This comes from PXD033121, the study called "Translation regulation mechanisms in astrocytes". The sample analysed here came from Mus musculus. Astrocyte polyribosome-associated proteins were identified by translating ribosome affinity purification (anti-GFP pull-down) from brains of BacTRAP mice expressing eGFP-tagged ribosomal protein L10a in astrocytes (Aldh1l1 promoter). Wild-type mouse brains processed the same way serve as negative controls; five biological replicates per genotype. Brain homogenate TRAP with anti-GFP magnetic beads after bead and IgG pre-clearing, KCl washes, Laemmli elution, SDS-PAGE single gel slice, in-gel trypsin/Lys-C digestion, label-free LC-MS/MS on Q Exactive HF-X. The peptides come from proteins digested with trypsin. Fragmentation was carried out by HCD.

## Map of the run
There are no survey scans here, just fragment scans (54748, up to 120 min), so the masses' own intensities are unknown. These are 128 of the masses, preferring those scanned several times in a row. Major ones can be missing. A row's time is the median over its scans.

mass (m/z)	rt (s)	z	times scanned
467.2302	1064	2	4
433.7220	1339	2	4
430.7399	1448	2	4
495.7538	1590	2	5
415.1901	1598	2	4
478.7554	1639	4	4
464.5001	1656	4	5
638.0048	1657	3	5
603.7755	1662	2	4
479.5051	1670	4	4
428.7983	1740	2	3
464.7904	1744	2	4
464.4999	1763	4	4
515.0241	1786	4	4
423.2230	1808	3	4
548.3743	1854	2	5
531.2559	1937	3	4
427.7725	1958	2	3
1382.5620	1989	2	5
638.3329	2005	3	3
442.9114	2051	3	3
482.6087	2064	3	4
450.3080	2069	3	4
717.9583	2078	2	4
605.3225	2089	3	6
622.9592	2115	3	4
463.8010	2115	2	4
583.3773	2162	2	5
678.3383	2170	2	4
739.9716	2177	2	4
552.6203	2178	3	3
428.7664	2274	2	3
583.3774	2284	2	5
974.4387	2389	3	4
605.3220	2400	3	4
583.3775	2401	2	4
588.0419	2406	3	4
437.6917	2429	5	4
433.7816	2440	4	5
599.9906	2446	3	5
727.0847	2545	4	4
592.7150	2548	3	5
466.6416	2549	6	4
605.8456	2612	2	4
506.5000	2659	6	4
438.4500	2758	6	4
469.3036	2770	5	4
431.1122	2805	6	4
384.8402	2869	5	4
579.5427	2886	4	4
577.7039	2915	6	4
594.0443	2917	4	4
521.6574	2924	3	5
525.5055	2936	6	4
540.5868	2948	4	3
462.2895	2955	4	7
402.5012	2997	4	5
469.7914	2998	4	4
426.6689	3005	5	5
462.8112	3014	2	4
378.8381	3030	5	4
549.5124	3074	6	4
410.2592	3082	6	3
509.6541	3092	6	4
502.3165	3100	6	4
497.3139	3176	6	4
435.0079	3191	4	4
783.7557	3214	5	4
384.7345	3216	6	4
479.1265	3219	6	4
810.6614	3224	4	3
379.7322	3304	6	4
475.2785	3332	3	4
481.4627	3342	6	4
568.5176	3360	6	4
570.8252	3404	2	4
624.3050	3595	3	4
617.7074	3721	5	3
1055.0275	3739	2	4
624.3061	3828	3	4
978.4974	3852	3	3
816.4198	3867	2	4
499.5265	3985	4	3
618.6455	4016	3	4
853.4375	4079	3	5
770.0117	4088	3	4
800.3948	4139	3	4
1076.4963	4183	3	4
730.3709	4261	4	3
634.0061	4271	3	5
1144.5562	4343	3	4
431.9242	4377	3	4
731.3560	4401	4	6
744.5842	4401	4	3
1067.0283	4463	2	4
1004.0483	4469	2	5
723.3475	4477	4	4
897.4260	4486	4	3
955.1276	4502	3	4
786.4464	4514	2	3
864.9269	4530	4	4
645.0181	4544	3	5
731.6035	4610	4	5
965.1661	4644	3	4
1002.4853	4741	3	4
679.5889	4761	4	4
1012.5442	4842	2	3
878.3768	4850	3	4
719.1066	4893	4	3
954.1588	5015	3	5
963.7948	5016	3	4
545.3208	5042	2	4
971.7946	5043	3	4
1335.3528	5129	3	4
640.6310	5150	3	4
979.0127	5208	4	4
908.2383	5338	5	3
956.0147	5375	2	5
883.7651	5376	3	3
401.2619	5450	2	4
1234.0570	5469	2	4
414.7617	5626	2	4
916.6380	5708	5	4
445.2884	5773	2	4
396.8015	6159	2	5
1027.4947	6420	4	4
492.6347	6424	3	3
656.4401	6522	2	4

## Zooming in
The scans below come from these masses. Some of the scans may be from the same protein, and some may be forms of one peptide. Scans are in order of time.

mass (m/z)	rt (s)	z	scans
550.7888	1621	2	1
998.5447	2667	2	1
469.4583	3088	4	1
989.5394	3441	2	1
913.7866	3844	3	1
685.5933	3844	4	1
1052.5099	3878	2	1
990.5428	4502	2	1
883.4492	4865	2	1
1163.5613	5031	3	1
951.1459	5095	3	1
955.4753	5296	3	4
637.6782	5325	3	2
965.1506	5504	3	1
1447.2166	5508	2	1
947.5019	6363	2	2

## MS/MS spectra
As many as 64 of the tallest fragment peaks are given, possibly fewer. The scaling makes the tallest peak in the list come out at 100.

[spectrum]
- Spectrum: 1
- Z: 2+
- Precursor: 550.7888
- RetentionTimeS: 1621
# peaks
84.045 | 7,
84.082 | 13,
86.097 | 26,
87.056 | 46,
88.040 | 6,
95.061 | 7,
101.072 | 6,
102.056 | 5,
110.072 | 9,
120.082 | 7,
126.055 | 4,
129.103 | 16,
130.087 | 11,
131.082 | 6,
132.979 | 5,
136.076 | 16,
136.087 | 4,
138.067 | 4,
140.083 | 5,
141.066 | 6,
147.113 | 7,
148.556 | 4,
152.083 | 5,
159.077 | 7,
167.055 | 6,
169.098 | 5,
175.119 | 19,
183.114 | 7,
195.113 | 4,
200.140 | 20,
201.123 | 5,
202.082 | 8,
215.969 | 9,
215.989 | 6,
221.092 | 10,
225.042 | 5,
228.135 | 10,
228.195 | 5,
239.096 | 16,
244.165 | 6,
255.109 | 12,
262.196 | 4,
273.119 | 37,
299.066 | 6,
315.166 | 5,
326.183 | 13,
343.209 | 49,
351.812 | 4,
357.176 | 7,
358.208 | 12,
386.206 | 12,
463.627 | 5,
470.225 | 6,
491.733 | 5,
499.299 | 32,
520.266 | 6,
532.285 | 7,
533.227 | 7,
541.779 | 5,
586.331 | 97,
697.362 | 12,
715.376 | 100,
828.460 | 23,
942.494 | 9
Rank 1: ASNLESGVPAR (99%)
From: Fab4201 heavy chain (A0A0M3KL49)
Annotation:
84.045  immonium E-H2O
86.097  immonium L/I
87.056  immonium N
102.056  immonium E
131.082  a2
141.066  b2-H2O
159.077  b2
169.098  int PA
175.119  y1
200.140  int NL-CO
202.082  int SN
228.135  int NL
255.109  b3-H2O
273.119  b3
315.166  int SNL
326.183  y3-NH3
343.209  y3
357.176  int NLE
358.208  a4
386.206  b4
499.299  y5
541.779  prec-H2O 2+
586.331  y6
697.362  y7-H2O
715.376  y7
828.460  y8
942.494  y9

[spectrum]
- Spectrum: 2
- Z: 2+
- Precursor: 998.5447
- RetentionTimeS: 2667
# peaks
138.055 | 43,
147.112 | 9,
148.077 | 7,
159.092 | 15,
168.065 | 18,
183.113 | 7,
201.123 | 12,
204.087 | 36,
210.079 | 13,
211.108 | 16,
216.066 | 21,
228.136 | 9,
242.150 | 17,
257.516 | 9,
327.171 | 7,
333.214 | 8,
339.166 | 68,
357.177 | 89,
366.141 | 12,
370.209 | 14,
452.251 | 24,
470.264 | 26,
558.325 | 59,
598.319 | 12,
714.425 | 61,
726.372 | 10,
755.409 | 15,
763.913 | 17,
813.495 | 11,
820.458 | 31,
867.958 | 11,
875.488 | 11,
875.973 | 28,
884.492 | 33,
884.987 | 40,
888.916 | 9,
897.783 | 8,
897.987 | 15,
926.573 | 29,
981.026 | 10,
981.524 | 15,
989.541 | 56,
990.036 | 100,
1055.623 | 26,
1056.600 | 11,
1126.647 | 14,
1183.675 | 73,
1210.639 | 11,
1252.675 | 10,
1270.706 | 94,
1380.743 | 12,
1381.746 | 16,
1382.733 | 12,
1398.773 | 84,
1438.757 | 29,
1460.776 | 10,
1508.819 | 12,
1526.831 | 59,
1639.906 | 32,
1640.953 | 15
Rank 1: Q[+0.9840]VQLQQSGAELVRPGASVK (95%)
From: a variant or close relative of Monoclonal 11D8 anti-human butyrylcholinesterase (BChE) heavy chain (A0A0M4KM70)
Annotation:
147.112  y1
201.123  a2
211.108  b2-H2O
228.136  int VQ
242.150  int QL
333.214  y3
339.166  b3-H2O
357.177  b3
370.209  int QLQ
452.251  b4-H2O
470.264  b4
558.325  y6
598.319  b5
714.425  y7
726.372  b6
755.409  y15-NH3 2+
763.913  y15 2+
813.495  y8
820.458  y16 2+
875.488  y17-H2O 2+
875.973  b17 2+
884.492  y17 2+
884.987  y17 2+ isotope
926.573  y9
989.541  prec-H2O 2+
990.036  prec-NH3 2+
1055.623  y10
1126.647  y11
1183.675  y12
1270.706  y13
1380.743  y14-H2O
1381.746  y14-NH3
1398.773  y14
1438.757  b13
1508.819  y15-H2O
1526.831  y15
1639.906  y16

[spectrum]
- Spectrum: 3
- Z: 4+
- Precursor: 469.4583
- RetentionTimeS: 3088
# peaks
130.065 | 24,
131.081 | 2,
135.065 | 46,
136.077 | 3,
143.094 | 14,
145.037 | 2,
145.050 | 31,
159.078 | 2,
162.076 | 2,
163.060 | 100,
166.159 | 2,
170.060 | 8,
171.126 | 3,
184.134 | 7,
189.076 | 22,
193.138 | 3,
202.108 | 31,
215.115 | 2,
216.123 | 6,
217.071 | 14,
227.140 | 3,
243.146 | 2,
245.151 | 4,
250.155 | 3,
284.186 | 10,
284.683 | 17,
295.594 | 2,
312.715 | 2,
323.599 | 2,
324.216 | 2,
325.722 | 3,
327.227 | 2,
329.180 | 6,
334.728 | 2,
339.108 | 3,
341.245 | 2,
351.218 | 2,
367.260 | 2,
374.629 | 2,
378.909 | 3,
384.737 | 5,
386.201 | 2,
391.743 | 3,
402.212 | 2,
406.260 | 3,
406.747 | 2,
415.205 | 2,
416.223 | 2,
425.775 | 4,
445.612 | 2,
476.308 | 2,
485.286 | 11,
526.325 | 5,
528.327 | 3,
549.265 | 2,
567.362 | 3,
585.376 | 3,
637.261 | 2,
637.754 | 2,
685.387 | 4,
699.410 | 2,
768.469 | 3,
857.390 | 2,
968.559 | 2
Rank 1: not identified

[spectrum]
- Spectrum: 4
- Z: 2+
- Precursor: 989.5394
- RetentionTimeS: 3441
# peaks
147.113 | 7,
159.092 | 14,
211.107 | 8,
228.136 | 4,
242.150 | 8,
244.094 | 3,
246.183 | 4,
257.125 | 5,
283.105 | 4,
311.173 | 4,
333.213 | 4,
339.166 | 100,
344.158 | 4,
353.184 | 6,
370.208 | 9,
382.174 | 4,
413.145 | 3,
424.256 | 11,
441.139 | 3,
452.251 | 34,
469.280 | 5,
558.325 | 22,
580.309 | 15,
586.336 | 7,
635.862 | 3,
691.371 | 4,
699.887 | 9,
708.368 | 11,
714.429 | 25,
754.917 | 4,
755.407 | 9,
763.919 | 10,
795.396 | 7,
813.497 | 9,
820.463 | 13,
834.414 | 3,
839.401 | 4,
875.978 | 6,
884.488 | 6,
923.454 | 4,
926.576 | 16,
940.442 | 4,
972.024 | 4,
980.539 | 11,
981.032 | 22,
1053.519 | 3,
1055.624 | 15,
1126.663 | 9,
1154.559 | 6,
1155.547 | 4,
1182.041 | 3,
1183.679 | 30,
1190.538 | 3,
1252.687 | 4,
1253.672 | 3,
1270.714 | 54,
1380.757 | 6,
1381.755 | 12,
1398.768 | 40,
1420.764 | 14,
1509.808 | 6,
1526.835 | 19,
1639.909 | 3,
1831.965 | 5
Relative to scan 2, the neutral mass is about 18.01 Da lighter. The peaks in common include that scan's y12, y13, y14, y15, y15 2+, y16, y16 2+ and y17 2+. Shifted by that mass: that scan's b3 to 339.166, b4 to 452.251, b5 to 580.309, b6 to 708.368, b13 to 1420.764.
Rank 1: [-17.0265]-QVQLQQSGAELVRPGASVK (99%)
From: a variant or close relative of Monoclonal 11D8 anti-human butyrylcholinesterase (BChE) heavy chain (A0A0M4KM70)
Annotation:
147.113  y1
211.107  b2
228.136  int VQ
242.150  int QL
246.183  y2
257.125  int QQ
311.173  a3
333.213  y3
339.166  b3
344.158  int QQS
370.208  int QLQ
424.256  a4
452.251  b4
469.280  int VQLQ
558.325  y6
580.309  b5
635.862  y13 2+
691.371  y14-NH3 2+
699.887  y14 2+
708.368  b6
714.429  y7
754.917  y15-H2O 2+
755.407  y15-NH3 2+
763.919  y15 2+
795.396  b7
813.497  y8
820.463  y16 2+
834.414  b8-H2O
875.978  y17-NH3 2+
884.488  y17 2+
923.454  b9
926.576  y9
980.539  prec-H2O 2+
981.032  prec-NH3 2+
1055.624  y10
1126.663  y11
1183.679  y12
1252.687  y13-H2O
1253.672  y13-NH3
1270.714  y13
1380.757  y14-H2O
1381.755  y14-NH3
1398.768  y14
1420.764  b13
1509.808  y15-NH3
1526.835  y15
1639.909  y16
1831.965  b18

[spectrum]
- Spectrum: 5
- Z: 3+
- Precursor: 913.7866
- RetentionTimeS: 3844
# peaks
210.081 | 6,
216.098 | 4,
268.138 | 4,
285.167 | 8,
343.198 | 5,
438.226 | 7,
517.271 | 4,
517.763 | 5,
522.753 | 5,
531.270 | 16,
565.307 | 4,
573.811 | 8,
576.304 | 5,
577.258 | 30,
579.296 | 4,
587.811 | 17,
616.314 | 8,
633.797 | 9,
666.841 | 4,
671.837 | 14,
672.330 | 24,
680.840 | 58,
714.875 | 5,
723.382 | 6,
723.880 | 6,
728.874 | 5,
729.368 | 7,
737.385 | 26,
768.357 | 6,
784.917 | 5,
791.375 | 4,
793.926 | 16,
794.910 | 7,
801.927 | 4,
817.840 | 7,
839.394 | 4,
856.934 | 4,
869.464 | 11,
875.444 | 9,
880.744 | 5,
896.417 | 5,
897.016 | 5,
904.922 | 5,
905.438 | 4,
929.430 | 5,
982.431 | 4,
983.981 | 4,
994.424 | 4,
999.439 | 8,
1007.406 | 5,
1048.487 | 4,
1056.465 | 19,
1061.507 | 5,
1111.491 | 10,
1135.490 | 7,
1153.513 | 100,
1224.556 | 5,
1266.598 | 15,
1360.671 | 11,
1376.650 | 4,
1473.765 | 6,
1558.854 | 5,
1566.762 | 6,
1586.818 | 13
Rank 1: QRPGHGLEWIGEILPGSGSTNYNEK (99%)
From: a variant or close relative of Igh protein (Igh, Q6PJB2)
Annotation:
216.098  int TN
268.138  b2-NH3
285.167  b2
438.226  b8 2+
522.753  b9-NH3 2+
531.270  b9 2+
576.304  b5
577.258  y11 2+
579.296  b10-NH3 2+
587.811  b10 2+
616.314  b11 2+
633.797  y12 2+
671.837  b12-H2O 2+
672.330  b12-NH3 2+
680.840  b12 2+
728.874  b13-NH3 2+
729.368  b7-NH3
737.385  b13 2+
768.357  y6
784.917  b14-H2O 2+
793.926  b14 2+
875.444  b8
982.431  y9-NH3
999.439  y9
1056.465  y10
1061.507  b9
1135.490  y11-H2O
1153.513  y11
1266.598  y12
1360.671  b12
1473.765  b13
1558.854  a14
1586.818  b14

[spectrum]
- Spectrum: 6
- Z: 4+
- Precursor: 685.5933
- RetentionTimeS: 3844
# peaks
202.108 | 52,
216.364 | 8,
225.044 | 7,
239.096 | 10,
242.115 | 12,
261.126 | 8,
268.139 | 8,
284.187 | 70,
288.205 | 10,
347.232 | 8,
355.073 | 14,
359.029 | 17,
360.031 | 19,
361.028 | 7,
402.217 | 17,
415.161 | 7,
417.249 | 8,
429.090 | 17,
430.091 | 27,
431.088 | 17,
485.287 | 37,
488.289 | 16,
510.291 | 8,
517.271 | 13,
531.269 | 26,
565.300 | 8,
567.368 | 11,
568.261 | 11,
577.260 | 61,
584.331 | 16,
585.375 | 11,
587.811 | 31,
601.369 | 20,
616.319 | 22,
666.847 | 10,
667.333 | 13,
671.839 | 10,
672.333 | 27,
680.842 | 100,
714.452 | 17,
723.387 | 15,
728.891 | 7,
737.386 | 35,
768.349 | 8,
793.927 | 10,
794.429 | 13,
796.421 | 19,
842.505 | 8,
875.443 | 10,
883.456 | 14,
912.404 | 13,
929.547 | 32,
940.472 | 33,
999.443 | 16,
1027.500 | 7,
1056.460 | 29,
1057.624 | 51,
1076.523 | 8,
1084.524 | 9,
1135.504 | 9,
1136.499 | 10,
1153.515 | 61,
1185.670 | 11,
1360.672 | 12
The same neutral mass as scan 5, in a different charge state and at about the same time. Recurring here: that scan's b12 2+, b13 2+, b14 2+, y6, y9, y10, y11 and y11 2+.
Rank 1: QRPGHGLEWIGEILPGSGSTNYNEK (90%)
From: a variant or close relative of Igh protein (Igh, Q6PJB2)
Annotation:
242.115  int PGS
268.139  b2-NH3
531.269  b9 2+
568.261  y11-H2O 2+
577.260  y11 2+
587.811  b10 2+
616.319  b11 2+
671.839  b12-H2O 2+
672.333  b12-NH3 2+
680.842  b12 2+
737.386  b13 2+
768.349  y6
793.927  b14 2+
794.429  b14 2+ isotope
875.443  b8
912.404  y8
999.443  y9
1056.460  y10
1135.504  y11-H2O
1136.499  y11-NH3
1153.515  y11
1360.672  b12
Likely co-fragmented peptide: ALQGASQIIAEIR/2 at m/z 685.39, with y2 288.205, y3 417.249, y5 601.369, y6 714.452, y7 842.505, y8 929.547

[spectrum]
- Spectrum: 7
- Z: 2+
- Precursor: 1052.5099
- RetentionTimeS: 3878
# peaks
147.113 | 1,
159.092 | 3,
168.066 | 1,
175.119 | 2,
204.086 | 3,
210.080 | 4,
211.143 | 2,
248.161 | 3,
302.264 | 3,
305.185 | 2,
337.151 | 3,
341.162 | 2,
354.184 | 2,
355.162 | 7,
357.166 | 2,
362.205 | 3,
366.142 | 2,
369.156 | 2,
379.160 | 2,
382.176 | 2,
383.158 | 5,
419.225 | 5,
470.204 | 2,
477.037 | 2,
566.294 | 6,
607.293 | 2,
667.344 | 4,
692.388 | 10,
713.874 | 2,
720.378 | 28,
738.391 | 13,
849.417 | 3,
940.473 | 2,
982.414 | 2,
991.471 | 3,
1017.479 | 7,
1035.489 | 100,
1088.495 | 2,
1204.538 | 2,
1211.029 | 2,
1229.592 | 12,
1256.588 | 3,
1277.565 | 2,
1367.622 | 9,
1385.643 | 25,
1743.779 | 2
Rank 1: YYC[+57.0215]LQATHFPRTFGGGTK (90%)
From: Igk protein (Igk, Q58EU8)
Annotation:
147.113  y1
248.161  y2
305.185  y3
362.205  y4
419.225  y5
566.294  y6
667.344  y7

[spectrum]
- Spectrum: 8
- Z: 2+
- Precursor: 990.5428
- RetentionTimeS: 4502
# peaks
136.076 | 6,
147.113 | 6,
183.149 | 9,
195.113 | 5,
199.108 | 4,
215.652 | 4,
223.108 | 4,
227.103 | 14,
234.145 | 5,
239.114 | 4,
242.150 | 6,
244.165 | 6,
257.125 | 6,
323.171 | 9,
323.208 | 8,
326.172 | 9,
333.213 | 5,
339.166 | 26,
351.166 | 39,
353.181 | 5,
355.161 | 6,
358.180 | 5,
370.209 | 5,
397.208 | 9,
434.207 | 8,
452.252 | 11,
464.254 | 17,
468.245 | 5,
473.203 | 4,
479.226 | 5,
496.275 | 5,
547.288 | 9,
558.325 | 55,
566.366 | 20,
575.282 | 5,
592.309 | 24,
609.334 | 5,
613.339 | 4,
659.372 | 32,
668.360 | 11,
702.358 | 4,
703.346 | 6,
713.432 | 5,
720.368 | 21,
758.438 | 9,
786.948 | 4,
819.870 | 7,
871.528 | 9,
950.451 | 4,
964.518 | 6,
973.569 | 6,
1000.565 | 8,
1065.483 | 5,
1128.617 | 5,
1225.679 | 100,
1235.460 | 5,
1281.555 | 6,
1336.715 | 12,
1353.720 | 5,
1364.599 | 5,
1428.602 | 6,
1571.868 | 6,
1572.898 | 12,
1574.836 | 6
Rank 1: QVQLQQPGTELVTPGASVK (40%)
Annotation:
147.113  y1
333.213  y3
339.166  b3-NH3
370.209  int QLQ
452.252  b4-NH3
558.325  y6
659.372  y7
758.438  y8
871.528  y9
1000.565  y10

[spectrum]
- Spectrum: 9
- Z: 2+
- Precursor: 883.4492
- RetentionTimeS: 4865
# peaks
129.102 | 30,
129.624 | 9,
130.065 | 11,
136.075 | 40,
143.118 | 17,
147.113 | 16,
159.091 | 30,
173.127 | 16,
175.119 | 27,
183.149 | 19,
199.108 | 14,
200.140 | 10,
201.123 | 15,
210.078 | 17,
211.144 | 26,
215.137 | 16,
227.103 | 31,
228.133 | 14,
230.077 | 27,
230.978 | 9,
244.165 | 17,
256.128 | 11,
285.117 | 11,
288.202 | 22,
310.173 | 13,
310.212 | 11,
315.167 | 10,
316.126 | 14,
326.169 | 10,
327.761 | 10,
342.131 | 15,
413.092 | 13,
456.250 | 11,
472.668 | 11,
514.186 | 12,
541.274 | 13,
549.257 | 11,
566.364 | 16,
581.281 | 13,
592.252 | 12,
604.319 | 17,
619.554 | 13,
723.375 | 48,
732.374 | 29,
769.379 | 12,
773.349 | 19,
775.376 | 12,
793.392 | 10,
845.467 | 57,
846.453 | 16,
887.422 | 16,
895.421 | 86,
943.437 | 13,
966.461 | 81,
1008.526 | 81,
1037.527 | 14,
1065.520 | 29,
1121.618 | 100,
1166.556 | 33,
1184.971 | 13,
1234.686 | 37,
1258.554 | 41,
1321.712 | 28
Rank 1: DNSQSILYLQMNALR (99%)
From: Igh protein (Igh, I6L985)
Annotation:
136.075  immonium Y
175.119  y1
230.077  b2
288.202  y2
456.250  y4-NH3
514.186  b5-H2O
604.319  y5
732.374  y6
845.467  y7
1008.526  y8
1121.618  y9
1234.686  y10
1321.712  y11

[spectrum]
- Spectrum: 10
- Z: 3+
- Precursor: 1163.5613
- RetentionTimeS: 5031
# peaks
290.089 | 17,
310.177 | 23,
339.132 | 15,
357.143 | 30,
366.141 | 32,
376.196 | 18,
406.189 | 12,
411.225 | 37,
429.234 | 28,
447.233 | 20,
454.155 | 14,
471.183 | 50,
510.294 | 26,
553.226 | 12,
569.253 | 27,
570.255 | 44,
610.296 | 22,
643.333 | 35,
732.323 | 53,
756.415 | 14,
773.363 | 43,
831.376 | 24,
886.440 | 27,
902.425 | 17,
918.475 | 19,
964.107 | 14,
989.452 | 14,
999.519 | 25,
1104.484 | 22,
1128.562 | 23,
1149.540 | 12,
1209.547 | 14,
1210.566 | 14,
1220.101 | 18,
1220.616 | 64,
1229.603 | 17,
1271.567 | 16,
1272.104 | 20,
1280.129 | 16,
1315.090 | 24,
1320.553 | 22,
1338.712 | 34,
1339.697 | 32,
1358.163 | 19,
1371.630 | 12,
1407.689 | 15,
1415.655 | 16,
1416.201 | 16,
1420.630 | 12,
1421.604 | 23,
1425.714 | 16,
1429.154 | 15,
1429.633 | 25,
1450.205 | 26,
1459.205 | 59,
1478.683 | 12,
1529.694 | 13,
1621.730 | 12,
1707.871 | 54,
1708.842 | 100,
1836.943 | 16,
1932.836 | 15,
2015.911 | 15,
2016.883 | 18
Rank 1: AILTVDKSSSTAYMELRSLTSEDSAVYYC[+57.0215]AR as its M+1 isotope (90%)
From: a variant or close relative of Igh protein (Igh, Q6PJB2)
Annotation:
406.189  y3
429.234  int LTVD
569.253  y4
570.255  y4 isotope
732.323  y5
831.376  y6
902.425  y7
989.452  y8
1104.484  y9
1320.553  y11
1421.604  y12
1429.154  y25-H2O 2+
1429.633  y25-NH3 2+
1621.730  y14
1708.842  y30 2+

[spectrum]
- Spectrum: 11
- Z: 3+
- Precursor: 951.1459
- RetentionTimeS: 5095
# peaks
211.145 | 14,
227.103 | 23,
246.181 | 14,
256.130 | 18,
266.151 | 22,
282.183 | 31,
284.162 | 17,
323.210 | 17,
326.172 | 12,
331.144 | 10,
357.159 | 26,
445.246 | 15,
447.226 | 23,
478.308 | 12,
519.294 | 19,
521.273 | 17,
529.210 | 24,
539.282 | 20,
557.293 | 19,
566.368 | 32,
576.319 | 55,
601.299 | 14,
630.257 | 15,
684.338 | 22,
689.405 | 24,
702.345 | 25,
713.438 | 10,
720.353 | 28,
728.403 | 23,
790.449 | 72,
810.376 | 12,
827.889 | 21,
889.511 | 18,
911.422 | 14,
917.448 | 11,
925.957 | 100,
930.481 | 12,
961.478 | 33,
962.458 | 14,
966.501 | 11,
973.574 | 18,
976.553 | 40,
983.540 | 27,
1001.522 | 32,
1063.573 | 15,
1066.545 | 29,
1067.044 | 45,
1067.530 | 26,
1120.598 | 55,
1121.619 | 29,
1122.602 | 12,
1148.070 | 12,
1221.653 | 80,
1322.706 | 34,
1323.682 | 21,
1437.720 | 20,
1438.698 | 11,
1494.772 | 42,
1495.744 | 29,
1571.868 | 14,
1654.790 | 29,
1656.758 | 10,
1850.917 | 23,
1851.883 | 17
Rank 1: TTAPSVYPLAPVC[+57.0215]GDTTGSSVTLGC[+57.0215]LVK (99%)
From: Igh protein (Igh, Q6PJB2) (or a close relative)
Annotation:
211.145  int PL
246.181  y2
256.130  b3-H2O
266.151  int PSV-H2O
282.183  int PLA
284.162  int PSV
331.144  int LGC[+57.0215]
357.159  int PVC[+57.0215]
445.246  int YPLA
447.226  int PSVY
519.294  y4
529.210  int PVC[+57.0215]GD
539.282  b6-H2O
557.293  b6
576.319  y5
630.257  int PVC[+57.0215]GDT
689.405  y6
702.345  b7-H2O
720.353  b7
790.449  y7
827.889  y16 2+
889.511  y8
917.448  y18-NH3 2+
925.957  y18 2+
930.481  b9
961.478  y19 2+
976.553  y9
1001.522  b10
1063.573  y10
1066.545  y21 2+
1067.044  y21 2+ isotope
1120.598  y11
1148.070  y22 2+
1221.653  y12
1322.706  y13
1437.720  y14
1494.772  y15
1654.790  y16
1850.917  y18

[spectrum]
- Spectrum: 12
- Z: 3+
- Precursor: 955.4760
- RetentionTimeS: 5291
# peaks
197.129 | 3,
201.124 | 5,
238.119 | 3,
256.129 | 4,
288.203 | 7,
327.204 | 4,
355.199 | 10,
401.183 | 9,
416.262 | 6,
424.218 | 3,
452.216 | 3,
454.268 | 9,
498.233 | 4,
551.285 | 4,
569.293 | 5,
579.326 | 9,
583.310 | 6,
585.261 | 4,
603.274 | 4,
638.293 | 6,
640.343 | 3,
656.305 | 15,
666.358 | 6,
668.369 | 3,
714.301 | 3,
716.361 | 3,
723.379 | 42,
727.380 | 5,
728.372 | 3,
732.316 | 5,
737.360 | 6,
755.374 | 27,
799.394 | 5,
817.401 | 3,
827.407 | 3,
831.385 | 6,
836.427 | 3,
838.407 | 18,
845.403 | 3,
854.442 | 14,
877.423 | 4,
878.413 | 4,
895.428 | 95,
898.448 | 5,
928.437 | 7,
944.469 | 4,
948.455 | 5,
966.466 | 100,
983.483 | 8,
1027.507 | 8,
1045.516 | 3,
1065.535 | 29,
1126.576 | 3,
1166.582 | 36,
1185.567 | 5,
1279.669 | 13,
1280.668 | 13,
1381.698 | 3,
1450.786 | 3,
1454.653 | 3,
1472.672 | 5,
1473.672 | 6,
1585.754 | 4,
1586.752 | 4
Rank 1: none found

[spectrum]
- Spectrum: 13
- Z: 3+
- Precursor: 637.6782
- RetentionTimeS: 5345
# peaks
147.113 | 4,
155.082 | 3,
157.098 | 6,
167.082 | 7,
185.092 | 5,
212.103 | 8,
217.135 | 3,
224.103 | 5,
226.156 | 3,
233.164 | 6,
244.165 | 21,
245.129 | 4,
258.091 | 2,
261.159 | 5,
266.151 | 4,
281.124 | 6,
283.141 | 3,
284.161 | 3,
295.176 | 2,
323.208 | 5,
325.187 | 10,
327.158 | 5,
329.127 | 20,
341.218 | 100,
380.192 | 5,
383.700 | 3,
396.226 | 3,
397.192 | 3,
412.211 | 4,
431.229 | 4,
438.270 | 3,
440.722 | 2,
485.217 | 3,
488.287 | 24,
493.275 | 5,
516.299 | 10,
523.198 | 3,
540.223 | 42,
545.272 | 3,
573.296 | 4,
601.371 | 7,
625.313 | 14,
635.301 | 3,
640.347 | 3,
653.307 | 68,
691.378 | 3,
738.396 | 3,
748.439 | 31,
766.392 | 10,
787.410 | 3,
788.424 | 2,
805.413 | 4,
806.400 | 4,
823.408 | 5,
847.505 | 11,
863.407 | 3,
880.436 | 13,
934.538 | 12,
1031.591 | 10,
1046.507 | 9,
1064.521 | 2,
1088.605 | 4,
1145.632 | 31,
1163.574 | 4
Rank 1: C[+57.0215]PAPNLLGGPSVFIFPPK (98%)
From: Igh protein (Igh, Q6PJB2) (or a close relative)
Annotation:
147.113  y1
155.082  int GP
157.098  int PS-CO
167.082  int PS-H2O
185.092  int PS
212.103  int PN
217.135  int FP-CO
226.156  y2-H2O
233.164  int FI-CO
244.165  y2
245.129  int FP
258.091  b2
261.159  int FI
266.151  int PAP
283.141  int APN
284.161  int PSV
323.208  y3-H2O
325.187  int PNL
329.127  b3
341.218  y3
380.192  int PAPN
396.226  int APNL
431.229  int PSVF
438.270  int PNLL
488.287  y4
493.275  int PAPNL
516.299  y9 2+
523.198  b5-NH3
540.223  b5
601.371  y5
625.313  a6
635.301  b6-H2O
653.307  b6
691.378  int PSVFIF
738.396  a7
748.439  y6
766.392  b7
823.408  b8
847.505  y7
863.407  b9-NH3
880.436  b9
934.538  y8
1031.591  y9
1046.507  b11-H2O
1064.521  b11
1088.605  y10
1145.632  y11

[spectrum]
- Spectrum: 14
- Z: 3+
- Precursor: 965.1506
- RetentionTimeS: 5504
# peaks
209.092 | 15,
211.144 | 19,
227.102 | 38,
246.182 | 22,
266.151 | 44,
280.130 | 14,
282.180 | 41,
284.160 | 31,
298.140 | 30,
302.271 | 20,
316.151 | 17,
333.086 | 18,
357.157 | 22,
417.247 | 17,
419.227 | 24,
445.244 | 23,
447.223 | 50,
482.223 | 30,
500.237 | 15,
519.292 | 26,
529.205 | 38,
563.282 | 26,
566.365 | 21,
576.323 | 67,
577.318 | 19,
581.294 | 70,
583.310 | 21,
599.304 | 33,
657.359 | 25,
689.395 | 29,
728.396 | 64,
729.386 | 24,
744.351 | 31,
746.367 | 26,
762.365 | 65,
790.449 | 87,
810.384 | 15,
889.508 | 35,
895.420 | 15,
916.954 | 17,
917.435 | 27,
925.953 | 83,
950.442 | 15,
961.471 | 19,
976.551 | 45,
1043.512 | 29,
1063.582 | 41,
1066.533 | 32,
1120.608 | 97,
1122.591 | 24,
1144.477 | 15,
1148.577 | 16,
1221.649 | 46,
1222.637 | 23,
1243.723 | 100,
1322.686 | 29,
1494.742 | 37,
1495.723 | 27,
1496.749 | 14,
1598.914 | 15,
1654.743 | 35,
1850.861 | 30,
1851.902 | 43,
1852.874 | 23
Against scan 11, the neutral mass is about 42.01 Da heavier. Recurring here: that scan's y10, y11, y12, y13, y15, y18 2+, y19 2+ and y21 2+. Shifted by that mass: scan 11's b6 to 599.304, b7 to 762.365.
Rank 1: [+42.0106]-TTAPSVYPLAPVC[+57.0215]GDTTGSSVTLGC[+57.0215]LVK (85%)
From: Igh protein (Igh, Q6PJB2) (or a close relative)
Annotation:
211.144  int PL
227.102  b2-H2O
246.182  y2
266.151  int PSV-H2O
282.180  int PLA
284.160  int PSV
298.140  b3-H2O
316.151  b3
333.086  int C[+57.0215]GD
357.157  int PVC[+57.0215]
445.244  int YPLA
447.223  int PSVY
482.223  b5-H2O
500.237  b5
519.292  y4
529.205  int PVC[+57.0215]GD
576.323  y5
581.294  b6-H2O
599.304  b6
657.359  int PSVYPL
689.395  y6
744.351  b7-H2O
762.365  b7
790.449  y7
889.508  y8
916.954  y18-H2O 2+
917.435  y18-NH3 2+
925.953  y18 2+
961.471  y19 2+
976.551  y9
1063.582  y10
1066.533  y21 2+
1120.608  y11
1122.591  b11-H2O
1221.649  y12
1322.686  y13
1494.742  y15

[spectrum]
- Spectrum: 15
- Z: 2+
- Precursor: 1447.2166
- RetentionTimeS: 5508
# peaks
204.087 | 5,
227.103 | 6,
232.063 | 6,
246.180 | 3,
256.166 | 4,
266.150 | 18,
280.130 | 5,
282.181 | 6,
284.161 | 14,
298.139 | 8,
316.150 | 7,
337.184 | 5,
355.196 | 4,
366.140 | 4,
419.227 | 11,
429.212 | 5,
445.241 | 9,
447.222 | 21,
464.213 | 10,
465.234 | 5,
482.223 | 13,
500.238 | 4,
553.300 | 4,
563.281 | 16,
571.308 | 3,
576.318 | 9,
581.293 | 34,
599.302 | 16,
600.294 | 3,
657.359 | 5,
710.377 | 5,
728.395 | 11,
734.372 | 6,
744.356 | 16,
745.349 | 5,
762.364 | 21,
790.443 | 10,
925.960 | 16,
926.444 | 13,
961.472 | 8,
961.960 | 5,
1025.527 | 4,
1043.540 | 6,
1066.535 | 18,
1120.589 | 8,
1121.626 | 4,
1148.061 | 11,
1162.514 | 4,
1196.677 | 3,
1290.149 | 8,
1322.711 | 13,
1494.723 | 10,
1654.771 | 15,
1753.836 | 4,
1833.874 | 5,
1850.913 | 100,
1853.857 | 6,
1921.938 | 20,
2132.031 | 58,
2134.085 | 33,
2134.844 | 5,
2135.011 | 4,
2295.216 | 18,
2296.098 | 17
Same neutral mass as scan 14, in a different charge state and at about the same time. The peaks in common include scan 14's y5, y7, y11, y13, y15, y18 2+, y19 2+ and y21 2+.
Rank 1: [+42.0106]-TTAPSVYPLAPVC[+57.0215]GDTTGSSVTLGC[+57.0215]LVK (85%)
From: Igh protein (Igh, Q6PJB2) (or a close relative)
Annotation:
227.103  b2-H2O
246.180  y2
266.150  int PSV-H2O
282.181  int PLA
284.161  int PSV
298.139  b3-H2O
316.150  b3
355.196  int APSV
445.241  int YPLA
447.222  int PSVY
482.223  b5-H2O
500.238  b5
571.308  a6
576.318  y5
581.293  b6-H2O
599.302  b6
657.359  int PSVYPL
734.372  a7
744.356  b7-H2O
762.364  b7
790.443  y7
925.960  y18 2+
961.472  y19 2+
1025.527  b10-H2O
1043.540  b10
1066.535  y21 2+
1120.589  y11
1148.061  y22 2+
1322.711  y13
1494.723  y15
1654.771  y16
1753.836  y17
1833.874  y18-NH3
1850.913  y18
1921.938  y19
2132.031  y21

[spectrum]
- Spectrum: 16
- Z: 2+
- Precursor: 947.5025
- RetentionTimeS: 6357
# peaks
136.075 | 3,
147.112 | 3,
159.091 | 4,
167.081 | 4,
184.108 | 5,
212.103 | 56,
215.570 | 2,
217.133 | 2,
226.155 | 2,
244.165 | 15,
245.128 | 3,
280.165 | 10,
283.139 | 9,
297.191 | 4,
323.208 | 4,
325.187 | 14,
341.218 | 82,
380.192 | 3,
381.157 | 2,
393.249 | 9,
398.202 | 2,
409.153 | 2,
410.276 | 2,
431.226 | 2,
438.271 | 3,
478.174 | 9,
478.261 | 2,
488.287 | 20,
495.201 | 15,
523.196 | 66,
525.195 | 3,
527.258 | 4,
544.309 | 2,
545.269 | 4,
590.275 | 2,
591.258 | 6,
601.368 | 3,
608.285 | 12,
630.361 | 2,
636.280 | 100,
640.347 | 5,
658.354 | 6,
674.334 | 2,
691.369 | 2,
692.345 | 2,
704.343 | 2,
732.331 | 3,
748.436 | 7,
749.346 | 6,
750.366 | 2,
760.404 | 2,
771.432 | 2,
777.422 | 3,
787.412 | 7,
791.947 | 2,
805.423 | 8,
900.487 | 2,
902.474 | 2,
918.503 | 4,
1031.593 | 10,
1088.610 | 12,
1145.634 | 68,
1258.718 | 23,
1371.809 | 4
Relative to scan 13, the neutral mass is about 17.02 Da lighter. Recurring here: scan 13's y2, y3, y4, y5, y6, y9, y10 and y11. Shifted by that mass: scan 13's b5 to 523.196, b6 to 636.280.
Rank 1: C[+39.9949]PAPNLLGGPSVFIFPPK (70%)
From: Igh protein (Igh, Q6PJB2) (or a close relative), if the peptide is right
Annotation:
147.112  y1
184.108  int PN-CO
212.103  int PN
217.133  int FP-CO
226.155  y2-H2O
244.165  y2
245.128  int FP
283.139  int APN
323.208  y3-H2O
325.187  int PNL
341.218  y3
380.192  int PAPN
381.157  a4
409.153  b4
431.226  int PSVF
438.271  int PNLL
488.287  y4
495.201  a5
523.196  b5
544.309  int PSVFI
601.368  y5
608.285  a6
636.280  b6
732.331  b7-NH3
748.436  y6
791.947  y15 2+
1031.593  y9
1088.610  y10
1145.634  y11
1258.718  y12
1371.809  y13

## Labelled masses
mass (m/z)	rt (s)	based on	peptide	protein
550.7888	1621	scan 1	ASNLESGVPAR	Fab4201 heavy chain (A0A0M3KL49)
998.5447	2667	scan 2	Q[+0.9840]VQLQQSGAELVRPGASVK	a variant or close relative of Monoclonal 11D8 anti-human butyrylcholinesterase (BChE) heavy chain (A0A0M4KM70)
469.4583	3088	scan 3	unknown	-
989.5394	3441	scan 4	[-17.0265]-QVQLQQSGAELVRPGASVK	a variant or close relative of Monoclonal 11D8 anti-human butyrylcholinesterase (BChE) heavy chain (A0A0M4KM70)
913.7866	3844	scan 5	QRPGHGLEWIGEILPGSGSTNYNEK	a variant or close relative of Igh
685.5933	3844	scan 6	QRPGHGLEWIGEILPGSGSTNYNEK	a variant or close relative of Igh
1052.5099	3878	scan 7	YYC[+57.0215]LQATHFPRTFGGGTK	Igk
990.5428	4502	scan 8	QVQLQQPGTELVTPGASVK (only a guess)	-
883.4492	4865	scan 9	DNSQSILYLQMNALR	Igh
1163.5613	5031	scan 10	AILTVDKSSSTAYMELRSLTSEDSAVYYC[+57.0215]AR as its M+1 isotope	a variant or close relative of Igh
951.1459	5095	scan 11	TTAPSVYPLAPVC[+57.0215]GDTTGSSVTLGC[+57.0215]LVK	Igh (or a close relative)
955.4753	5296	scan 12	unknown	-
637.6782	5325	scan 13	C[+57.0215]PAPNLLGGPSVFIFPPK	Igh (or a close relative)
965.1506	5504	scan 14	[+42.0106]-TTAPSVYPLAPVC[+57.0215]GDTTGSSVTLGC[+57.0215]LVK	Igh (or a close relative)
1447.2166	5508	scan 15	[+42.0106]-TTAPSVYPLAPVC[+57.0215]GDTTGSSVTLGC[+57.0215]LVK	Igh (or a close relative)
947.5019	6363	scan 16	C[+39.9949]PAPNLLGGPSVFIFPPK (uncertain)	Igh (or a close relative), if the peptide is right

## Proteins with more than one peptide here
- Scans 5, 6, 10, 11, 13, 14 and 15: 4 peptides of Igh protein (Igh, Q6PJB2) or of its close relatives. Scan 16 may belong here too.